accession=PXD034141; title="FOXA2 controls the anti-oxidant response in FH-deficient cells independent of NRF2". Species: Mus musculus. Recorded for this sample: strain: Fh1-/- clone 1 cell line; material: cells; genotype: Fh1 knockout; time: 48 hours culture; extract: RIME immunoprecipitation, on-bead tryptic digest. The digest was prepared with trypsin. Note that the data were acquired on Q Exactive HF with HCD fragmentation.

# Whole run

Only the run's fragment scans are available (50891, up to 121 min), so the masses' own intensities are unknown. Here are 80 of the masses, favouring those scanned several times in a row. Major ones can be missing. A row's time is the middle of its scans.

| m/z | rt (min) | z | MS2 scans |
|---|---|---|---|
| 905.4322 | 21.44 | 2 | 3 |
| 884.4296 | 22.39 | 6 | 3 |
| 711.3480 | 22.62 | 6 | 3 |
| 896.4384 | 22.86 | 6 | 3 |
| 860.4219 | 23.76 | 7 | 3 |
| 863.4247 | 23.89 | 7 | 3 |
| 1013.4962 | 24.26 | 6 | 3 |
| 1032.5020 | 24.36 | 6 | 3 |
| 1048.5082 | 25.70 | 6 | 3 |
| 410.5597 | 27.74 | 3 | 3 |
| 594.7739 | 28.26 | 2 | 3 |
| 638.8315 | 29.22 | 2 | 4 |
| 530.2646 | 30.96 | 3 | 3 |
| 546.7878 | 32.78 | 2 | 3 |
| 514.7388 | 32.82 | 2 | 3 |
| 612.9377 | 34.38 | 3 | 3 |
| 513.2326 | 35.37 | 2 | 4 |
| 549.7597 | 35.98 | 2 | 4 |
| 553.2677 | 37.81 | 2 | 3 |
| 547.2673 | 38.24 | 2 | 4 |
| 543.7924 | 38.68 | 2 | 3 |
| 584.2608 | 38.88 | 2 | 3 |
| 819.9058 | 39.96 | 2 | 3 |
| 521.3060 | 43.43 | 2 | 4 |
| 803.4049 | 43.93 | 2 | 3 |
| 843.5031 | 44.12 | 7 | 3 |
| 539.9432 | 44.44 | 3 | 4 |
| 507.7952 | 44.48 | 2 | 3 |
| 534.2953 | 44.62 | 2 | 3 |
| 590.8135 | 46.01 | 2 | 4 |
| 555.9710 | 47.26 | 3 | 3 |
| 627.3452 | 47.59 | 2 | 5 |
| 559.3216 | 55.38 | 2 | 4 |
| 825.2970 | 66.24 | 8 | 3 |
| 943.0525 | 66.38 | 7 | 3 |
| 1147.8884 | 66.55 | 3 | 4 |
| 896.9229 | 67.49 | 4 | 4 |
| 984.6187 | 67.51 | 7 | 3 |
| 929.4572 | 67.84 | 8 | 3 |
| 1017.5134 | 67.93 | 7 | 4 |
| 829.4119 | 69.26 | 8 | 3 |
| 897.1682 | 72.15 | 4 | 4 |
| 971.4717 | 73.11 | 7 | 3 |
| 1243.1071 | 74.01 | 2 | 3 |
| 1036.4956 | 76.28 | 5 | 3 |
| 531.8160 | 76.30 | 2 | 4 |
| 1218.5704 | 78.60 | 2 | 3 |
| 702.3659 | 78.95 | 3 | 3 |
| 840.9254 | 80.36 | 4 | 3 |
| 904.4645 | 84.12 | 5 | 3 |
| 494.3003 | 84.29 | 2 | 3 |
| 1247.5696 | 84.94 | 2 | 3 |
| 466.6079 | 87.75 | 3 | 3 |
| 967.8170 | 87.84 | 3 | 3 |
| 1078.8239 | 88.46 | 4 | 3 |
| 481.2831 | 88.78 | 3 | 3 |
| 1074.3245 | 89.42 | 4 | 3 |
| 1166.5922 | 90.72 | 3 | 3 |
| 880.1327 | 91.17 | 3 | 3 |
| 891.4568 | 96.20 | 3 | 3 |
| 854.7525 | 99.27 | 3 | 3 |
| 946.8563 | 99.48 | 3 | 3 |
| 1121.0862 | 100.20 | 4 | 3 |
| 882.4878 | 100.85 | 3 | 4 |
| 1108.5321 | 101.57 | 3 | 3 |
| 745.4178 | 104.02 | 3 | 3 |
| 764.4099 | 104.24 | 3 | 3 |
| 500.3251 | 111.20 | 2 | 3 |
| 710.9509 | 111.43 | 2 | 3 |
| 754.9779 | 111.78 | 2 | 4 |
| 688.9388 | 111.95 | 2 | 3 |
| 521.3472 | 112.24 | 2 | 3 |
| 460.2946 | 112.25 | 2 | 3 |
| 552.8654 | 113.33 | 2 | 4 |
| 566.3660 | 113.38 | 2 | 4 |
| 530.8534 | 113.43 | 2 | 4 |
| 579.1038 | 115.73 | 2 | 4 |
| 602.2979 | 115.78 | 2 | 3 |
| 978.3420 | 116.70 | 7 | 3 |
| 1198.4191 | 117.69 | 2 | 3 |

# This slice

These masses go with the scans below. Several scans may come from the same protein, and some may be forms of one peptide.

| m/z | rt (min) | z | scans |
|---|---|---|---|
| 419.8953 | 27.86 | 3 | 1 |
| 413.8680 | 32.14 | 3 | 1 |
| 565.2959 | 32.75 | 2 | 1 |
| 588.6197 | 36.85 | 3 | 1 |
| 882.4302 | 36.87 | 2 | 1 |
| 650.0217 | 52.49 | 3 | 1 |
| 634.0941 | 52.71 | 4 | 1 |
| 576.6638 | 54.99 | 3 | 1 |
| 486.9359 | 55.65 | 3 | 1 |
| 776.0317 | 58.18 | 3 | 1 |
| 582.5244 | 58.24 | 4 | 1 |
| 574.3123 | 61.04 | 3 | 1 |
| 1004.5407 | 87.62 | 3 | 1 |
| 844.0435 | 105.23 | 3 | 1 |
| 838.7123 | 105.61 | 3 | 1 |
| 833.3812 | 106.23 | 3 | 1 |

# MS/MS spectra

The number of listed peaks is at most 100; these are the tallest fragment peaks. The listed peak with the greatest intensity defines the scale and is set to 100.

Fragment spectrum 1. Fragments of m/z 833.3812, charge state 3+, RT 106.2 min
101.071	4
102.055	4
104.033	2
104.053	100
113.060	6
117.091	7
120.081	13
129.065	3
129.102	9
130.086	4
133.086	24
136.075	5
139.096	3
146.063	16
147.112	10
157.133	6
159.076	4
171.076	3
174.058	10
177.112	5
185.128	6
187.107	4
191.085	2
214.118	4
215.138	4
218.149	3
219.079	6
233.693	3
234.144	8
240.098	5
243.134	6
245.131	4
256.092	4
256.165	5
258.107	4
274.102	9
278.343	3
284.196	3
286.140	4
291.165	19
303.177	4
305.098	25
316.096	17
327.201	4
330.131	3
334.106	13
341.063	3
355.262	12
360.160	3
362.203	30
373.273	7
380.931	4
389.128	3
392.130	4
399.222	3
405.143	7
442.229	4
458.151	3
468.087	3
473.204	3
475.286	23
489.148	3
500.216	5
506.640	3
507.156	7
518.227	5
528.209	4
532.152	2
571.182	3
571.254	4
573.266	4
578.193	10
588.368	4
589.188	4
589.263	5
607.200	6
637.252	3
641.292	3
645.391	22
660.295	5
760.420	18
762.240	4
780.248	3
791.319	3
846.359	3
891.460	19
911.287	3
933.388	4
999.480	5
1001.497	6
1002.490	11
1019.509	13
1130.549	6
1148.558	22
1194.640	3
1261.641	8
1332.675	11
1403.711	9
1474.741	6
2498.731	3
Labelled peaks:
mz,ion
147.112,y1 +K
234.144,y2 +S
291.165,y3 +G
362.203,y4 +A
475.286,y5 +I
588.368,y6 +I
645.391,y7 +G
760.420,y8 +D
891.460,y9 +M
1019.509,y10 +Q
1148.558,y11 +E
1261.641,y12 +L
1332.675,y13 +A
1403.711,y14 +A
1474.741,y15 +A
174.058,b1 +(ac)-M
305.098,b2 +M
392.130,b3 +S
507.156,b4 +D
578.193,b5 +A
780.248,b7 +SD
911.287,b8 +M
129.102,y1-H2O
130.086,y1-NH3
1001.497,y10-H2O
1002.490,y10-NH3
1130.549,y11-H2O
489.148,b4-H2O
762.240,b7-H2O
146.063,a1
129.065,AG internal
157.133,LA-CO internal
159.076,AS internal
185.128,LA internal
191.085,MS-CO internal
214.118,AAA internal
215.138,LE-CO internal
219.079,MS internal
240.098,EQ-H2O internal
243.134,LE internal
245.131,ML internal
256.092,SDA-H2O internal
256.165,LAA internal
258.107,EQ internal
274.102,SDA internal
284.196,GII internal
286.140,DGI internal
316.096,MSD-H2O internal
327.201,LAAA internal
334.106,MSD internal
360.160,DML internal
389.128,DASD internal
399.222,DGII internal
405.143,MSDA internal
442.229,ALEQ internal
101.071,imm(Q)
102.055,imm(E)
104.053,imm(M)
Ranked matches: {"(ac)-MMSDASDMLAAALEQMDGIIAGSK": "99%"}

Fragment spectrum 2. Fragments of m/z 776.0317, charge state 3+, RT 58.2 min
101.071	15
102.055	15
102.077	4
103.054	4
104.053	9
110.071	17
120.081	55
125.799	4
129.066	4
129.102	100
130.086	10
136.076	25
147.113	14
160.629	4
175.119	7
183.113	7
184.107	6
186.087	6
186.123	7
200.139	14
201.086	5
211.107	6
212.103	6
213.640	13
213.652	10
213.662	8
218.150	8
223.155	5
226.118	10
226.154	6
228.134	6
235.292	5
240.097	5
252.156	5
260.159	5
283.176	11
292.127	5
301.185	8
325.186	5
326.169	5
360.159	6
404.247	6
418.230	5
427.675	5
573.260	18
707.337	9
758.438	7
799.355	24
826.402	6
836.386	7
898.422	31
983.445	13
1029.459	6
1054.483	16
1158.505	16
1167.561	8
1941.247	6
Labelled peaks:
mz,ion
147.113,y1 +K
404.247,y3 +KE
707.337,y6 +GMD
836.386,y7 +E
983.445,y8 +F
1054.483,y9 +A
1167.561,y10 +L
573.260,b5
799.355,b7 +PE
898.422,b8 +V
1029.459,b9 +M
1158.505,b10 +E
129.102,y1-H2O
130.086,y1-NH3
326.169,PEV internal
360.159,EVM internal
102.055,imm(E)
104.053,imm(M)
120.081,imm(F)
Ranked matches: {"RATEDPEVMELAFEGMDKEK via the M+1 peak": "99%"}

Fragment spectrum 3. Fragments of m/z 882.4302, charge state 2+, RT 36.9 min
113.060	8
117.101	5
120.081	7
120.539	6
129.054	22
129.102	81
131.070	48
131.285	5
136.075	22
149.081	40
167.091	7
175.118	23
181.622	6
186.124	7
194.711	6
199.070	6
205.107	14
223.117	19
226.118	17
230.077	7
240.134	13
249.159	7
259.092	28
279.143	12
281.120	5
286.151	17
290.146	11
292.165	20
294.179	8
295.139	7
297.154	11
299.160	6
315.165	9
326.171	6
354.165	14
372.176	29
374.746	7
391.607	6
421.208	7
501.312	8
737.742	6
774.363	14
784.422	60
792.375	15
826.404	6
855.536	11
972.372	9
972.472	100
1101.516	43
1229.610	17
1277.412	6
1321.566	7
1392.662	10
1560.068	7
Labelled peaks:
mz,ion
175.118,y1 +R
972.472,y8
1101.516,y9 +E
1229.610,y10 +K
1392.662,y11 +Y
259.092,b2 +EE
372.176,b3 +L
792.375,b6 +YKE
354.165,b3-H2O
421.208,YKE internal
136.075,imm(Y)
Ranked matches: {"EELYKEPTNEELNR": "90%"}

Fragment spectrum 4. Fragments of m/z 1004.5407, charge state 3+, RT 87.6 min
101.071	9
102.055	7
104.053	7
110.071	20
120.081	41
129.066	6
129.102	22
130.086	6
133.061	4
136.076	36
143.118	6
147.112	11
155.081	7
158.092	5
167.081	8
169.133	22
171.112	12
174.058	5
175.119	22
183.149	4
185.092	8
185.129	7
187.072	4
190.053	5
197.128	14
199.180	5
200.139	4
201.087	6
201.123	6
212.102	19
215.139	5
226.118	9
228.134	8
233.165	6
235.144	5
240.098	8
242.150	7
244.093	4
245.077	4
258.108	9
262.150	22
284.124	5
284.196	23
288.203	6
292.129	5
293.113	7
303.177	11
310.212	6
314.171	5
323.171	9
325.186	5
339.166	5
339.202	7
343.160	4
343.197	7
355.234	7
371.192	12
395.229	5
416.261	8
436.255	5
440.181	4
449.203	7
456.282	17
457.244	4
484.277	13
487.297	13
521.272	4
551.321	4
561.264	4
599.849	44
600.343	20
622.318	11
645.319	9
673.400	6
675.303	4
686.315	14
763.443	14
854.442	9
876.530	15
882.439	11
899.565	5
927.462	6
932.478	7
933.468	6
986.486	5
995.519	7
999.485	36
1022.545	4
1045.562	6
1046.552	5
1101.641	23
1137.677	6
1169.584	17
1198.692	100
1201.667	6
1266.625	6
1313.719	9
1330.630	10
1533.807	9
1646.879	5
Labelled peaks:
mz,ion
175.119,y1 +R
288.203,y2 +L
416.261,y3 +Q
487.297,y4 +A
763.443,y6 +YL
876.530,y7 +L
1101.641,y9 +PQ
551.321,y9++
1198.692,y10 +P
599.849,y10++
1313.719,y11 +D
1533.807,y13 +GY
1646.879,y14 +L
995.519,y17++ +M(ox)PV
171.112,b2 +GL
284.196,b3 +L
355.234,b4 +A
484.277,b5 +E
1022.545,b11
1169.584,b12 +M(ox)
1266.625,b13 +P
158.092,y1-NH3
143.118,a2
456.282,a5
284.124,EPG internal
310.212,PVL internal
314.171,LAE internal
323.171,PPQ internal
339.166,PGPS internal
339.202,PQL internal
436.255,PPQL internal
449.203,LGYD internal
457.244,LM(ox)PV internal
645.319,PVLGYD internal
101.071,imm(Q)
102.055,imm(E)
104.053,imm(M)
136.076,imm(Y)
Ranked matches: {"GLLAEPGPSSLM(ox)PVLGYDPPQLYLAQLR": "90%"}

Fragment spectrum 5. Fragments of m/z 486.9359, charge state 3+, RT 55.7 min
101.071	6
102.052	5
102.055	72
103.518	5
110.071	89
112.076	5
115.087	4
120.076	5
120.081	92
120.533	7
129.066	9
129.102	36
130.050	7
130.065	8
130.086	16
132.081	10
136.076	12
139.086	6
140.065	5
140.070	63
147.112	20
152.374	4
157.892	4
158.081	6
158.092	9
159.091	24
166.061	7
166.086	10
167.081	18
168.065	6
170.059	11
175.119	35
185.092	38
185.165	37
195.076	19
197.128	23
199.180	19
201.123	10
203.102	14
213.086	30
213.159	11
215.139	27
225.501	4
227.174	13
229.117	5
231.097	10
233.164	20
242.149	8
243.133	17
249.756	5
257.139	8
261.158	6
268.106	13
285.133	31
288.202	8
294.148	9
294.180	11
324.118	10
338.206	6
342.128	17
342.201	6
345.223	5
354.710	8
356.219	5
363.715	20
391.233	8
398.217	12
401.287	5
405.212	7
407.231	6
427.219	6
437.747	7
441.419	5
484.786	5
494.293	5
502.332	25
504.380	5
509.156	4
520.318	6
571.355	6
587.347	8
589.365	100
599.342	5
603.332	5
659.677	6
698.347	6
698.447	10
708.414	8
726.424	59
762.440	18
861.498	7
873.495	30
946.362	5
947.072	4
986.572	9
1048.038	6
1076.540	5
Labelled peaks:
mz,ion
175.119,y1 +R
288.202,y2 +L
401.287,y3 +L
502.332,y4 +T
589.365,y5 +S
726.424,y6 +H
363.715,y6++
873.495,y7 +F
986.572,y8 +L
231.097,b2 +ET
158.092,y1-NH3
571.355,y5-H2O
708.414,y6-H2O
354.710,y6-H2O++
484.786,y8-H2O++
213.086,b2-H2O
342.128,b3-H2O
102.055,a1
203.102,a2
197.128,TL-H2O internal
199.180,IL-CO internal
215.139,TL internal
227.174,IL internal
233.164,LF-CO internal
243.133,EI internal
257.139,FH-CO internal
261.158,LF internal
285.133,FH internal
338.206,EIL-H2O internal
356.219,EIL internal
398.217,LFH internal
110.071,imm(H)
120.081,imm(F)
Ranked matches: {"ETEILFHSTLLR": "99%"}
Probable second peptide in the scan: IVEILLM(ox)K (2+, m/z 487.80): y1 147.112, b2 213.159, y2 294.148, b3 342.201, y3 407.231, y4 520.318, y6 762.440

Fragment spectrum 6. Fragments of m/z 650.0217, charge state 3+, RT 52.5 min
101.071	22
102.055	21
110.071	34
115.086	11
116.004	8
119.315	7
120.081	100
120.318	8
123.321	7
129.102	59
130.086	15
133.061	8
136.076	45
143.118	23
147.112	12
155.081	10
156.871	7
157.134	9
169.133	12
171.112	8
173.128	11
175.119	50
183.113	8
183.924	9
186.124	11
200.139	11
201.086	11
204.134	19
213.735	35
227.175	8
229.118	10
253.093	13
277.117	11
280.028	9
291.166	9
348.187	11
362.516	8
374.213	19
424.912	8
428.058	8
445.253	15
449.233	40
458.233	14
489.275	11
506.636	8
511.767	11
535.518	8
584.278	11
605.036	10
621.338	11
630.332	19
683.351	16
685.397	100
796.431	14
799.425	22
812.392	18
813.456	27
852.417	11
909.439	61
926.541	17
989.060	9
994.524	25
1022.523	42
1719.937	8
Labelled peaks:
mz,ion
175.119,y1 +R
489.275,y4 +NLS
685.397,y6 +PV
813.456,y7 +Q
926.541,y8 +L
458.233,b4
852.417,b8
909.439,b9 +G
1022.523,b10 +L
511.767,b10++
796.431,y7-NH3
994.524,a10
101.071,imm(Q)
102.055,imm(E)
Ranked matches: {"ARTEPPAEGLLQPVNLSR": "90%"}

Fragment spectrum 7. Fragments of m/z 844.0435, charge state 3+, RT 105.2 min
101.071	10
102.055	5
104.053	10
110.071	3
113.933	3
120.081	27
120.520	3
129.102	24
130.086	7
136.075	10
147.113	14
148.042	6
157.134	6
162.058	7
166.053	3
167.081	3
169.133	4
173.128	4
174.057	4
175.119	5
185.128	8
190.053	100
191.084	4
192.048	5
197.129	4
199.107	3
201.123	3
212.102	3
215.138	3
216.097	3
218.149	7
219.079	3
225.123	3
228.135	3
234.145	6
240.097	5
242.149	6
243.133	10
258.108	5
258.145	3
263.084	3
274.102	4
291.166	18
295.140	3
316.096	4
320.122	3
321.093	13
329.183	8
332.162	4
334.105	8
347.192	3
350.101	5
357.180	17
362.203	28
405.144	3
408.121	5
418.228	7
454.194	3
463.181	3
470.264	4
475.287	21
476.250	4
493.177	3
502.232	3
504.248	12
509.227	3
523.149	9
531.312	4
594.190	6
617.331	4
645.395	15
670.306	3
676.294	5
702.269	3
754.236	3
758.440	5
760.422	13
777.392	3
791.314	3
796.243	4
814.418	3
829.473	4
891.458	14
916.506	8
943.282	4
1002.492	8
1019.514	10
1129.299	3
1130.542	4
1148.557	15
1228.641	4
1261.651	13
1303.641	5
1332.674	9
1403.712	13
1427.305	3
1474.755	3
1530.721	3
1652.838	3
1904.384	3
Against scan 1, the neutral mass is about 31.99 Da heavier. Shared peaks include that scan's y8, y9, y10, y11, y12, y13, y14 and y15. Moved by the same mass: that scan's b8 to 943.282.
Labelled peaks:
mz,ion
147.113,y1 +K
234.145,y2 +S
291.166,y3 +G
362.203,y4 +A
475.287,y5 +I
645.395,y7 +GI
760.422,y8 +D
891.458,y9 +M
1019.514,y10 +Q
1148.557,y11 +E
1261.651,y12 +L
1332.674,y13 +A
1403.712,y14 +A
1474.755,y15 +A
174.057,b1 +(ac)-M
321.093,b2 +M(ox)
408.121,b3 +S
523.149,b4 +D
594.190,b5 +A
796.243,b7 +SD
943.282,b8 +M(ox)
129.102,y1-H2O
130.086,y1-NH3
1002.492,y10-NH3
1130.542,y11-H2O
216.097,AGS internal
242.149,IAG internal
274.102,SDA internal
329.183,IAGS internal
332.162,M(ox)LA internal
350.101,M(ox)SD internal
502.232,LEQM internal
101.071,imm(Q)
102.055,imm(E)
104.053,imm(M)
Ranked matches: {"(ac)-MM(ox)SDASDM(ox)LAAALEQMDGIIAGSK": "65%", "(ac)-M(ox)MSDASDM(ox)LAAALEQMDGIIAGSK": "35%"}
The fragments leave the site open.

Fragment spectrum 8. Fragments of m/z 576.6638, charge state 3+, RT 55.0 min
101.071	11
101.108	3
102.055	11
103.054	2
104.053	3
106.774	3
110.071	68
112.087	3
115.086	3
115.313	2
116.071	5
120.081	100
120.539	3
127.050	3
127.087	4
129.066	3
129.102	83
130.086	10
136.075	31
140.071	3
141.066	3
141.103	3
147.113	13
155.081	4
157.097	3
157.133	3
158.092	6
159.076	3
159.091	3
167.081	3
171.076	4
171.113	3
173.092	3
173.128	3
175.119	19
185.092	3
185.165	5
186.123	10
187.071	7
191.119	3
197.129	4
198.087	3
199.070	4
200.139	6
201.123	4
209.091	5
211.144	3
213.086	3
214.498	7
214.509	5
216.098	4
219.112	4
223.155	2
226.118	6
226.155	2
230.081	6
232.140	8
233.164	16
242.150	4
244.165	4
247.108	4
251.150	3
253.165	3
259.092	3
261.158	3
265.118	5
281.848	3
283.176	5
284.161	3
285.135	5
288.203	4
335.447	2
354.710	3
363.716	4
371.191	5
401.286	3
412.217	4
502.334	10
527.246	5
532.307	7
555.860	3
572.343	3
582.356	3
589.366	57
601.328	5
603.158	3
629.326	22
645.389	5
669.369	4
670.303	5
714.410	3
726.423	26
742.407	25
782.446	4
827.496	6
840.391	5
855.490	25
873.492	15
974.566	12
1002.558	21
Compared with scan 5, the neutral mass is about 269.18 Da heavier. Shared peaks include that scan's y1, y2, y3, y4, y5, y6, y6++ and y7.
Labelled peaks:
mz,ion
175.119,y1 +R
288.203,y2 +L
401.286,y3 +L
502.334,y4 +T
589.366,y5 +S
726.423,y6 +H
363.716,y6++
873.492,y7 +F
629.326,b5
742.407,b6 +I
855.490,b7 +L
1002.558,b8 +F
158.092,y1-NH3
572.343,y5-NH3
354.710,y6-H2O++
253.165,b2-NH3
127.087,b2-NH3++
601.328,a5
714.410,a6
827.496,a7
974.566,a8
233.164,LF-CO internal
261.158,LF internal
285.135,FH internal
102.055,imm(E)
110.071,imm(H)
112.087,imm(R-NH3)
120.081,imm(F)
Ranked matches: {"LRETEILFHSTLLR": "99%"}

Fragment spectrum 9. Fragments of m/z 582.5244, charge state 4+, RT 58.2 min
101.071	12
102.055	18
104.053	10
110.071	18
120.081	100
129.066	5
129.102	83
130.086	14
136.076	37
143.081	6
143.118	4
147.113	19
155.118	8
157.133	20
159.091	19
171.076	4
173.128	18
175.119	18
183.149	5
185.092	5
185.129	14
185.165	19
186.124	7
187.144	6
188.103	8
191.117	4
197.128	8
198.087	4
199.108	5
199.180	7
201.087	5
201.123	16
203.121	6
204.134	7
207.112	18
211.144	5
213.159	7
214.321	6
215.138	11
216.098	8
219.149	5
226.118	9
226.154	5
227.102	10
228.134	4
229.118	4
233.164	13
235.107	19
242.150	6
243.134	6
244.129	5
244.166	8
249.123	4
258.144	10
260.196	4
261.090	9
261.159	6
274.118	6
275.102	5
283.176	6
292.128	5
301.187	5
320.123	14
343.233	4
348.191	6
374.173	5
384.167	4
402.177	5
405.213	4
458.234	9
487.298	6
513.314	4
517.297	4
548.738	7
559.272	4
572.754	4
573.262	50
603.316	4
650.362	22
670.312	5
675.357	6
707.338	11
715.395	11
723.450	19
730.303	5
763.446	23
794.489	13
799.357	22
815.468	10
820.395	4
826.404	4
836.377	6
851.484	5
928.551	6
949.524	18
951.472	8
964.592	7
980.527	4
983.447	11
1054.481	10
Labelled peaks:
mz,ion
147.113,y1 +K
707.338,y6
836.377,y7 +E
983.447,y8 +F
1054.481,y9 +A
458.234,b4
573.262,b5 +D
670.312,b6 +P
799.357,b7 +E
129.102,y1-H2O
130.086,y1-NH3
258.144,y2-H2O
374.173,MEL internal
102.055,imm(E)
104.053,imm(M)
120.081,imm(F)
Ranked matches: {"RATEDPEVMELAFEGMDKEK via the M+2 peak": "90%"}

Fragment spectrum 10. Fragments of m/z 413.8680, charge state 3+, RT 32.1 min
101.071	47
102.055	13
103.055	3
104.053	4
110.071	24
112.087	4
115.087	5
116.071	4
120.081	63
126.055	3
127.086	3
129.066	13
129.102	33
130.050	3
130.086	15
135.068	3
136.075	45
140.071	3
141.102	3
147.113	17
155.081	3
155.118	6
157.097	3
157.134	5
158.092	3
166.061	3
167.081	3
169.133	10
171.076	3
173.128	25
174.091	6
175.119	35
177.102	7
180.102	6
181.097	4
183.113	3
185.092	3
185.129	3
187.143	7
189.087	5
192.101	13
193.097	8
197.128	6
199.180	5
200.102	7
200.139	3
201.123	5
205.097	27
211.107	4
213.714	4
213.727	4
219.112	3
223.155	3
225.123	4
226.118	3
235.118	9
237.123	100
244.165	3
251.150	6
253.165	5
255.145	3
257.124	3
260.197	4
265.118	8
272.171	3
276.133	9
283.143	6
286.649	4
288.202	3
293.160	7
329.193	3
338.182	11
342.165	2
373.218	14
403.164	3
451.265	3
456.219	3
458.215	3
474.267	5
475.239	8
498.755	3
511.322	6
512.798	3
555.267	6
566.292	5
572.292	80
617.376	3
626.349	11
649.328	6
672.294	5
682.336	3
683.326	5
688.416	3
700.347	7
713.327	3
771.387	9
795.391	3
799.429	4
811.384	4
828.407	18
Labelled peaks:
mz,ion
175.119,y1 +R
338.182,y2 +Y
475.239,y3 +H
572.292,y4 +P
286.649,y4++
700.347,y5 +Q
771.387,y6 +A
828.407,y7 +G
265.118,b2 +TY
158.092,y1-NH3
458.215,y3-NH3
555.267,y4-NH3
683.326,y5-NH3
342.165,y5-NH3++
811.384,y7-NH3
237.123,a2
129.066,GA internal
177.102,FG-CO internal
200.102,AQ internal
205.097,FG internal
226.118,QP internal
235.118,PH internal
257.124,GAQ internal
276.133,FGA internal
101.071,imm(Q)
110.071,imm(H)
112.087,imm(R-NH3)
120.081,imm(F)
136.075,imm(Y)
Ranked matches: {"TYFGAQPHYR": "99%"}

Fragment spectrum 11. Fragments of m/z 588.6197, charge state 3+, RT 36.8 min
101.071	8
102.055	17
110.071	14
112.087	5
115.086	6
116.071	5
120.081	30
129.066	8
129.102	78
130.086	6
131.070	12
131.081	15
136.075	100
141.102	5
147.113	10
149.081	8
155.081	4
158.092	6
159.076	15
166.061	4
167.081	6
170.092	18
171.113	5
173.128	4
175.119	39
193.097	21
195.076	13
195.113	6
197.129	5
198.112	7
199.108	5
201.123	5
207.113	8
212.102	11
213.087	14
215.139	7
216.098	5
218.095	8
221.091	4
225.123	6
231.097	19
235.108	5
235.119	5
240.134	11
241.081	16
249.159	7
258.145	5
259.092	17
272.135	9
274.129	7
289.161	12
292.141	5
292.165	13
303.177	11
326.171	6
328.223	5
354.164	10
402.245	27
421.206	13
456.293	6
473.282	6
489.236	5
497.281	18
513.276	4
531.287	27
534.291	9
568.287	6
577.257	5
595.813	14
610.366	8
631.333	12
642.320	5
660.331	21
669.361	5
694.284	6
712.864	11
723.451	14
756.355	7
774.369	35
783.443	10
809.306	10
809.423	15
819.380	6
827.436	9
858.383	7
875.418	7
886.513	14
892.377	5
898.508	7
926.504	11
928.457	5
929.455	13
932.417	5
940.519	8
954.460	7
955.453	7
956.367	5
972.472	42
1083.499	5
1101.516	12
Same neutral mass as scan 3, in a different charge state and at about the same time. The peaks in common include scan 3's b2, y1, y8 and y9.
Labelled peaks:
mz,ion
175.119,y1 +R
289.161,y2 +N
402.245,y3 +L
531.287,y4 +E
660.331,y5 +E
774.369,y6 +N
875.418,y7 +T
972.472,y8 +P
1101.516,y9 +E
259.092,b2 +EE
158.092,y1-NH3
272.135,y2-NH3
513.276,y4-H2O
642.320,y5-H2O
756.355,y6-H2O
954.460,y8-H2O
955.453,y8-NH3
1083.499,y9-H2O
241.081,b2-H2O
354.164,b3-H2O
102.055,a1
231.097,a2
421.206,YKE internal
534.291,ELYK internal
112.087,imm(R-NH3)
136.075,imm(Y)
Ranked matches: {"EELYKEPTNEELNR": "99%"}

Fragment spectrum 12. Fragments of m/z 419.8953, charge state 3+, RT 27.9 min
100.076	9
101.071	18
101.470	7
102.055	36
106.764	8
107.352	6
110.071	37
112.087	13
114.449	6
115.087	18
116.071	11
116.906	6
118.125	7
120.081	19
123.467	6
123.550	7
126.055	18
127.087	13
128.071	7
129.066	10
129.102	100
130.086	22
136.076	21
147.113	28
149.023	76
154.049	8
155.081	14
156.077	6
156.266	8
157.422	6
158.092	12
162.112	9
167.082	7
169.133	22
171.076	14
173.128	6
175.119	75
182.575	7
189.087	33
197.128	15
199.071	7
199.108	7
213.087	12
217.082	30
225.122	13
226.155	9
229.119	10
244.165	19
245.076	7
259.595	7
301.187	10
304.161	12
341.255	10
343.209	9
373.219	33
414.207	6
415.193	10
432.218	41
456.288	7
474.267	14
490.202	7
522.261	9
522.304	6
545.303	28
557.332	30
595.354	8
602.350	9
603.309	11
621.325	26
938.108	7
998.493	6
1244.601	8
Labelled peaks:
mz,ion
175.119,y1 +R
304.161,y2 +E
432.218,y3 +Q
545.303,y4 +I
341.255,b3 +KVL
158.092,y1-NH3
414.207,y3-H2O
415.193,y3-NH3
101.071,imm(Q)
102.055,imm(E)
112.087,imm(R-NH3)
Ranked matches: {"KVLDEQIQER": "90%"}

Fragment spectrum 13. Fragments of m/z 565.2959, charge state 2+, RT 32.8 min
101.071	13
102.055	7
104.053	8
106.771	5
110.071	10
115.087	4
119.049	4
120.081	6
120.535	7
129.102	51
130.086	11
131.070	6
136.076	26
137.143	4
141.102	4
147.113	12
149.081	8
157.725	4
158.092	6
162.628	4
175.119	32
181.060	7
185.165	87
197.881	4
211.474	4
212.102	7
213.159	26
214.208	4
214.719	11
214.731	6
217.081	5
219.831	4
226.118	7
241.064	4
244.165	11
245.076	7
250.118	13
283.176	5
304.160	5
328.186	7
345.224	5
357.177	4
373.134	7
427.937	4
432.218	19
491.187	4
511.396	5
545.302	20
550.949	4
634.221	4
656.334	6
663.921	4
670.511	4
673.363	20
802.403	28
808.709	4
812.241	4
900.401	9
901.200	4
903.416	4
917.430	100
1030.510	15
Relative to scan 12, the neutral mass is about 128.09 Da lighter. The peaks in common include scan 12's y1, y2, y3 and y4.
Labelled peaks:
mz,ion
175.119,y1 +R
304.160,y2 +E
432.218,y3 +Q
545.302,y4 +I
673.363,y5 +Q
802.403,y6 +E
917.430,y7 +D
1030.510,y8 +L
213.159,b2 +VL
328.186,b3 +D
158.092,y1-NH3
656.334,y5-NH3
900.401,y7-NH3
185.165,a2
217.081,DE-CO internal
245.076,DE internal
373.134,DEQ internal
101.071,imm(Q)
102.055,imm(E)
Ranked matches: {"VLDEQIQER": "99%"}

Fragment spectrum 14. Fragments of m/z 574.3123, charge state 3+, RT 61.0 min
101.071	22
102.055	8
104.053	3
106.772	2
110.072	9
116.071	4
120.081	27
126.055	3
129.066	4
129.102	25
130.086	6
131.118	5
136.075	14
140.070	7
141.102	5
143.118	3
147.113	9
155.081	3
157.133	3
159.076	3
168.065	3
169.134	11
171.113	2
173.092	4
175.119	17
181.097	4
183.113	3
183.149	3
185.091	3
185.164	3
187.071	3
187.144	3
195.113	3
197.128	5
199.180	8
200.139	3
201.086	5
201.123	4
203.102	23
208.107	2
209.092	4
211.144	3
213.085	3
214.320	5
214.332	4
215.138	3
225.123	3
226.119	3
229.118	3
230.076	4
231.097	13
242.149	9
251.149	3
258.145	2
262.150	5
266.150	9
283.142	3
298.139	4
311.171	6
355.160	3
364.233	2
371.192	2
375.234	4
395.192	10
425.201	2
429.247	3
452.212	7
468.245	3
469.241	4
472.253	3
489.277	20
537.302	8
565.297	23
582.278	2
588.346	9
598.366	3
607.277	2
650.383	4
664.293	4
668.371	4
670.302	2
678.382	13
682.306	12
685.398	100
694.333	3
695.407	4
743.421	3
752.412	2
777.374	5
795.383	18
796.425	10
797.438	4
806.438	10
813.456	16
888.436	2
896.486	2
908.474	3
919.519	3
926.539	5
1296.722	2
Compared with scan 6, this peptide measures about 227.13 Da lighter. Recurring here: that scan's y1, y4, y6, y7 and y8. Moved by the same mass: scan 6's b9 to 682.306 (b7 here), b10 to 795.383 (b8 here).
Labelled peaks:
mz,ion
175.119,y1 +R
262.150,y2 +S
375.234,y3 +L
489.277,y4 +N
588.346,y5 +V
685.398,y6 +P
813.456,y7 +Q
926.539,y8 +L
1296.722,y12
231.097,b2 +TE
425.201,b4 +PP
682.306,b7 +AEG
795.383,b8 +L
908.474,b9 +L
472.253,y4-NH3
668.371,y6-NH3
796.425,y7-NH3
213.085,b2-H2O
607.277,b6-H2O
664.293,b7-H2O
777.374,b8-H2O
203.102,a2
266.150,PPA internal
298.139,PAE internal
311.171,PVN internal
355.160,PAEG internal
371.192,AEGL internal
395.192,EPPA internal
452.212,PPAEG internal
468.245,PAEGL internal
565.297,PPAEGL internal
101.071,imm(Q)
102.055,imm(E)
Ranked matches: {"TEPPAEGLLQPVNLSR": "99%"}

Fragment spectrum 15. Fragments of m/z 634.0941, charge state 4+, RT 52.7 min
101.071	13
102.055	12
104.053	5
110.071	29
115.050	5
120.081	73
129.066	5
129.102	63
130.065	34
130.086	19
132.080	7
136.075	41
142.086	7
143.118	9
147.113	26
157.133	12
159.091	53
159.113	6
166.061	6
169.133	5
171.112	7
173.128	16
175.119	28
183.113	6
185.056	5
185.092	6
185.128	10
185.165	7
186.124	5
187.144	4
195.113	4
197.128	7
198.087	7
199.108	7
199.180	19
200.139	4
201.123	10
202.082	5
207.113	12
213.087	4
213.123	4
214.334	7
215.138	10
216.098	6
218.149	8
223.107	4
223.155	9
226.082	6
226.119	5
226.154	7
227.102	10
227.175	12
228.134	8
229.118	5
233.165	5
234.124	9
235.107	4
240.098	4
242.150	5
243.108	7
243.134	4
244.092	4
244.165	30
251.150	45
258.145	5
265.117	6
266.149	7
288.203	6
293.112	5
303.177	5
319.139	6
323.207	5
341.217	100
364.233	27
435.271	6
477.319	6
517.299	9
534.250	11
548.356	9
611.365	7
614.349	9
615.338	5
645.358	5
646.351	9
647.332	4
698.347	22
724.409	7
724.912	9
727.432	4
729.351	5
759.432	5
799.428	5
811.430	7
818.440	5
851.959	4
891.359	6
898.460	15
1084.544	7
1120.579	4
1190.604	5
Labelled peaks:
mz,ion
147.113,y1 +K
244.165,y2 +P
341.217,y3 +P
171.112,y3++
698.347,y6 +NQD
811.430,y7 +I
898.460,y8 +S
1084.544,y9 +W
251.150,b2 +LH
364.233,b3 +L
477.319,b4 +L
548.356,b5 +A
611.365,b11++
724.409,b13++ +PE
129.102,y1-H2O
130.086,y1-NH3
226.154,y2-H2O
323.207,y3-H2O
851.959,b15-H2O++
223.155,a2
435.271,HLLA internal
101.071,imm(Q)
102.055,imm(E)
110.071,imm(H)
159.091,imm(W)
724.912,b13++ iso1
Ranked matches: {"LHLLAHSRPPVPEWSINQDPPK via the M+2 peak": "99%"}

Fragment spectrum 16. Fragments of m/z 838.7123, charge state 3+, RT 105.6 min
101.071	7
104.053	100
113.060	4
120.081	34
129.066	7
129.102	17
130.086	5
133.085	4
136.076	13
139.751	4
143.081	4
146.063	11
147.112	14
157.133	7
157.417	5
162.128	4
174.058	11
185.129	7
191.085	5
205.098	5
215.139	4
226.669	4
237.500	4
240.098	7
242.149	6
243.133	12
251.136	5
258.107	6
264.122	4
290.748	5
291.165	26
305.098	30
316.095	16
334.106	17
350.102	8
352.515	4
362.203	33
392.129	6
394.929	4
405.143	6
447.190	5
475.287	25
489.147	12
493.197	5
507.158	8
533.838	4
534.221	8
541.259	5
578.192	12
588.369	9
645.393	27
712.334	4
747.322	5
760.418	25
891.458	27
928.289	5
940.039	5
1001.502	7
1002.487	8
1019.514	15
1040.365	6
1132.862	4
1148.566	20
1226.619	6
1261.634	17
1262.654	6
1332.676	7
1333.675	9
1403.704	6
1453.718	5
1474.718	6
Against scan 1, the neutral mass is about 15.99 Da heavier. Shared peaks include scan 1's y7, y8, y9, y10, y11, y12, y13 and y14.
Labelled peaks:
mz,ion
147.112,y1 +K
291.165,y3 +GS
362.203,y4 +A
475.287,y5 +I
588.369,y6 +I
645.393,y7 +G
760.418,y8 +D
891.458,y9 +M
1019.514,y10 +Q
1148.566,y11 +E
1261.634,y12 +L
1332.676,y13 +A
1403.704,y14 +A
174.058,b1 +(ac)-M
305.098,b2 +M
392.129,b3 +S
507.158,b4 +D
578.192,b5 +A
1040.365,b9
129.102,y1-H2O
130.086,y1-NH3
1001.502,y10-H2O
1002.487,y10-NH3
489.147,b4-H2O
146.063,a1
129.066,AG internal
143.081,AA internal
157.133,LA-CO internal
185.129,LA internal
215.139,LE-CO internal
240.098,EQ-H2O internal
242.149,IAG internal
243.133,LE internal
258.107,EQ internal
316.095,MSD-H2O internal
334.106,MSD internal
350.102,SDM(ox) internal
405.143,MSDA internal
447.190,DM(ox)LA internal
101.071,imm(Q)
104.053,imm(M)
1333.675,y13 iso1
Ranked matches: {"(ac)-MMSDASDM(ox)LAAALEQMDGIIAGSK": "99%"}

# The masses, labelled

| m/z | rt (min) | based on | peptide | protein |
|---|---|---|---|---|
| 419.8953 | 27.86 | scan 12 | KVLDEQIQER | Cep57 |
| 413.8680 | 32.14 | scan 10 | TYFGAQPHYR | Cep57 |
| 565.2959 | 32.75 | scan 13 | VLDEQIQER | Cep57 |
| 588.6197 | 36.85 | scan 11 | EELYKEPTNEELNR | Nol6 |
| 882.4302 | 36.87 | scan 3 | EELYKEPTNEELNR | Nol6 |
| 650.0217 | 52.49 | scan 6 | ARTEPPAEGLLQPVNLSR | Nol6 |
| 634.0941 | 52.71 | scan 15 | LHLLAHSRPPVPEWSINQDPPK via the M+2 peak | Nol6 |
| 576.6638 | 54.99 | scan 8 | LRETEILFHSTLLR | Nol6 |
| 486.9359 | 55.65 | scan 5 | ETEILFHSTLLR | Nol6 |
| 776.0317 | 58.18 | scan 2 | RATEDPEVMELAFEGMDKEK via the M+1 peak | Nol6 |
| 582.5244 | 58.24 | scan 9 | RATEDPEVMELAFEGMDKEK via the M+2 peak | Nol6 |
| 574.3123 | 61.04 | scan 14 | TEPPAEGLLQPVNLSR | Nol6 |
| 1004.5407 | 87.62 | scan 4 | GLLAEPGPSSLM(ox)PVLGYDPPQLYLAQLR | Nol6 |
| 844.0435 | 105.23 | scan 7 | (ac)-MM(ox)SDASDM(ox)LAAALEQMDGIIAGSK (site uncertain) | Ppfibp1 |
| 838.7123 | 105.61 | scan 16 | (ac)-MMSDASDM(ox)LAAALEQMDGIIAGSK | Ppfibp1 |
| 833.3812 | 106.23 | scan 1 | (ac)-MMSDASDMLAAALEQMDGIIAGSK | Ppfibp1 |

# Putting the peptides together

- Scans 2, 3, 4, 5, 6, 8, 9, 11, 14 and 15: 8 peptides of Nucleolar protein 6 (Nol6, Q8R5K4). These scans cover residues 23-42, 49-94, 528-549 and 1042-1069 of its 1152 residues.
- Scans 10, 12 and 13: 3 peptides of Centrosomal protein of 57 kDa (Cep57, Q8CEE0). These scans cover residues 106-115 and 275-284 of its 500 residues.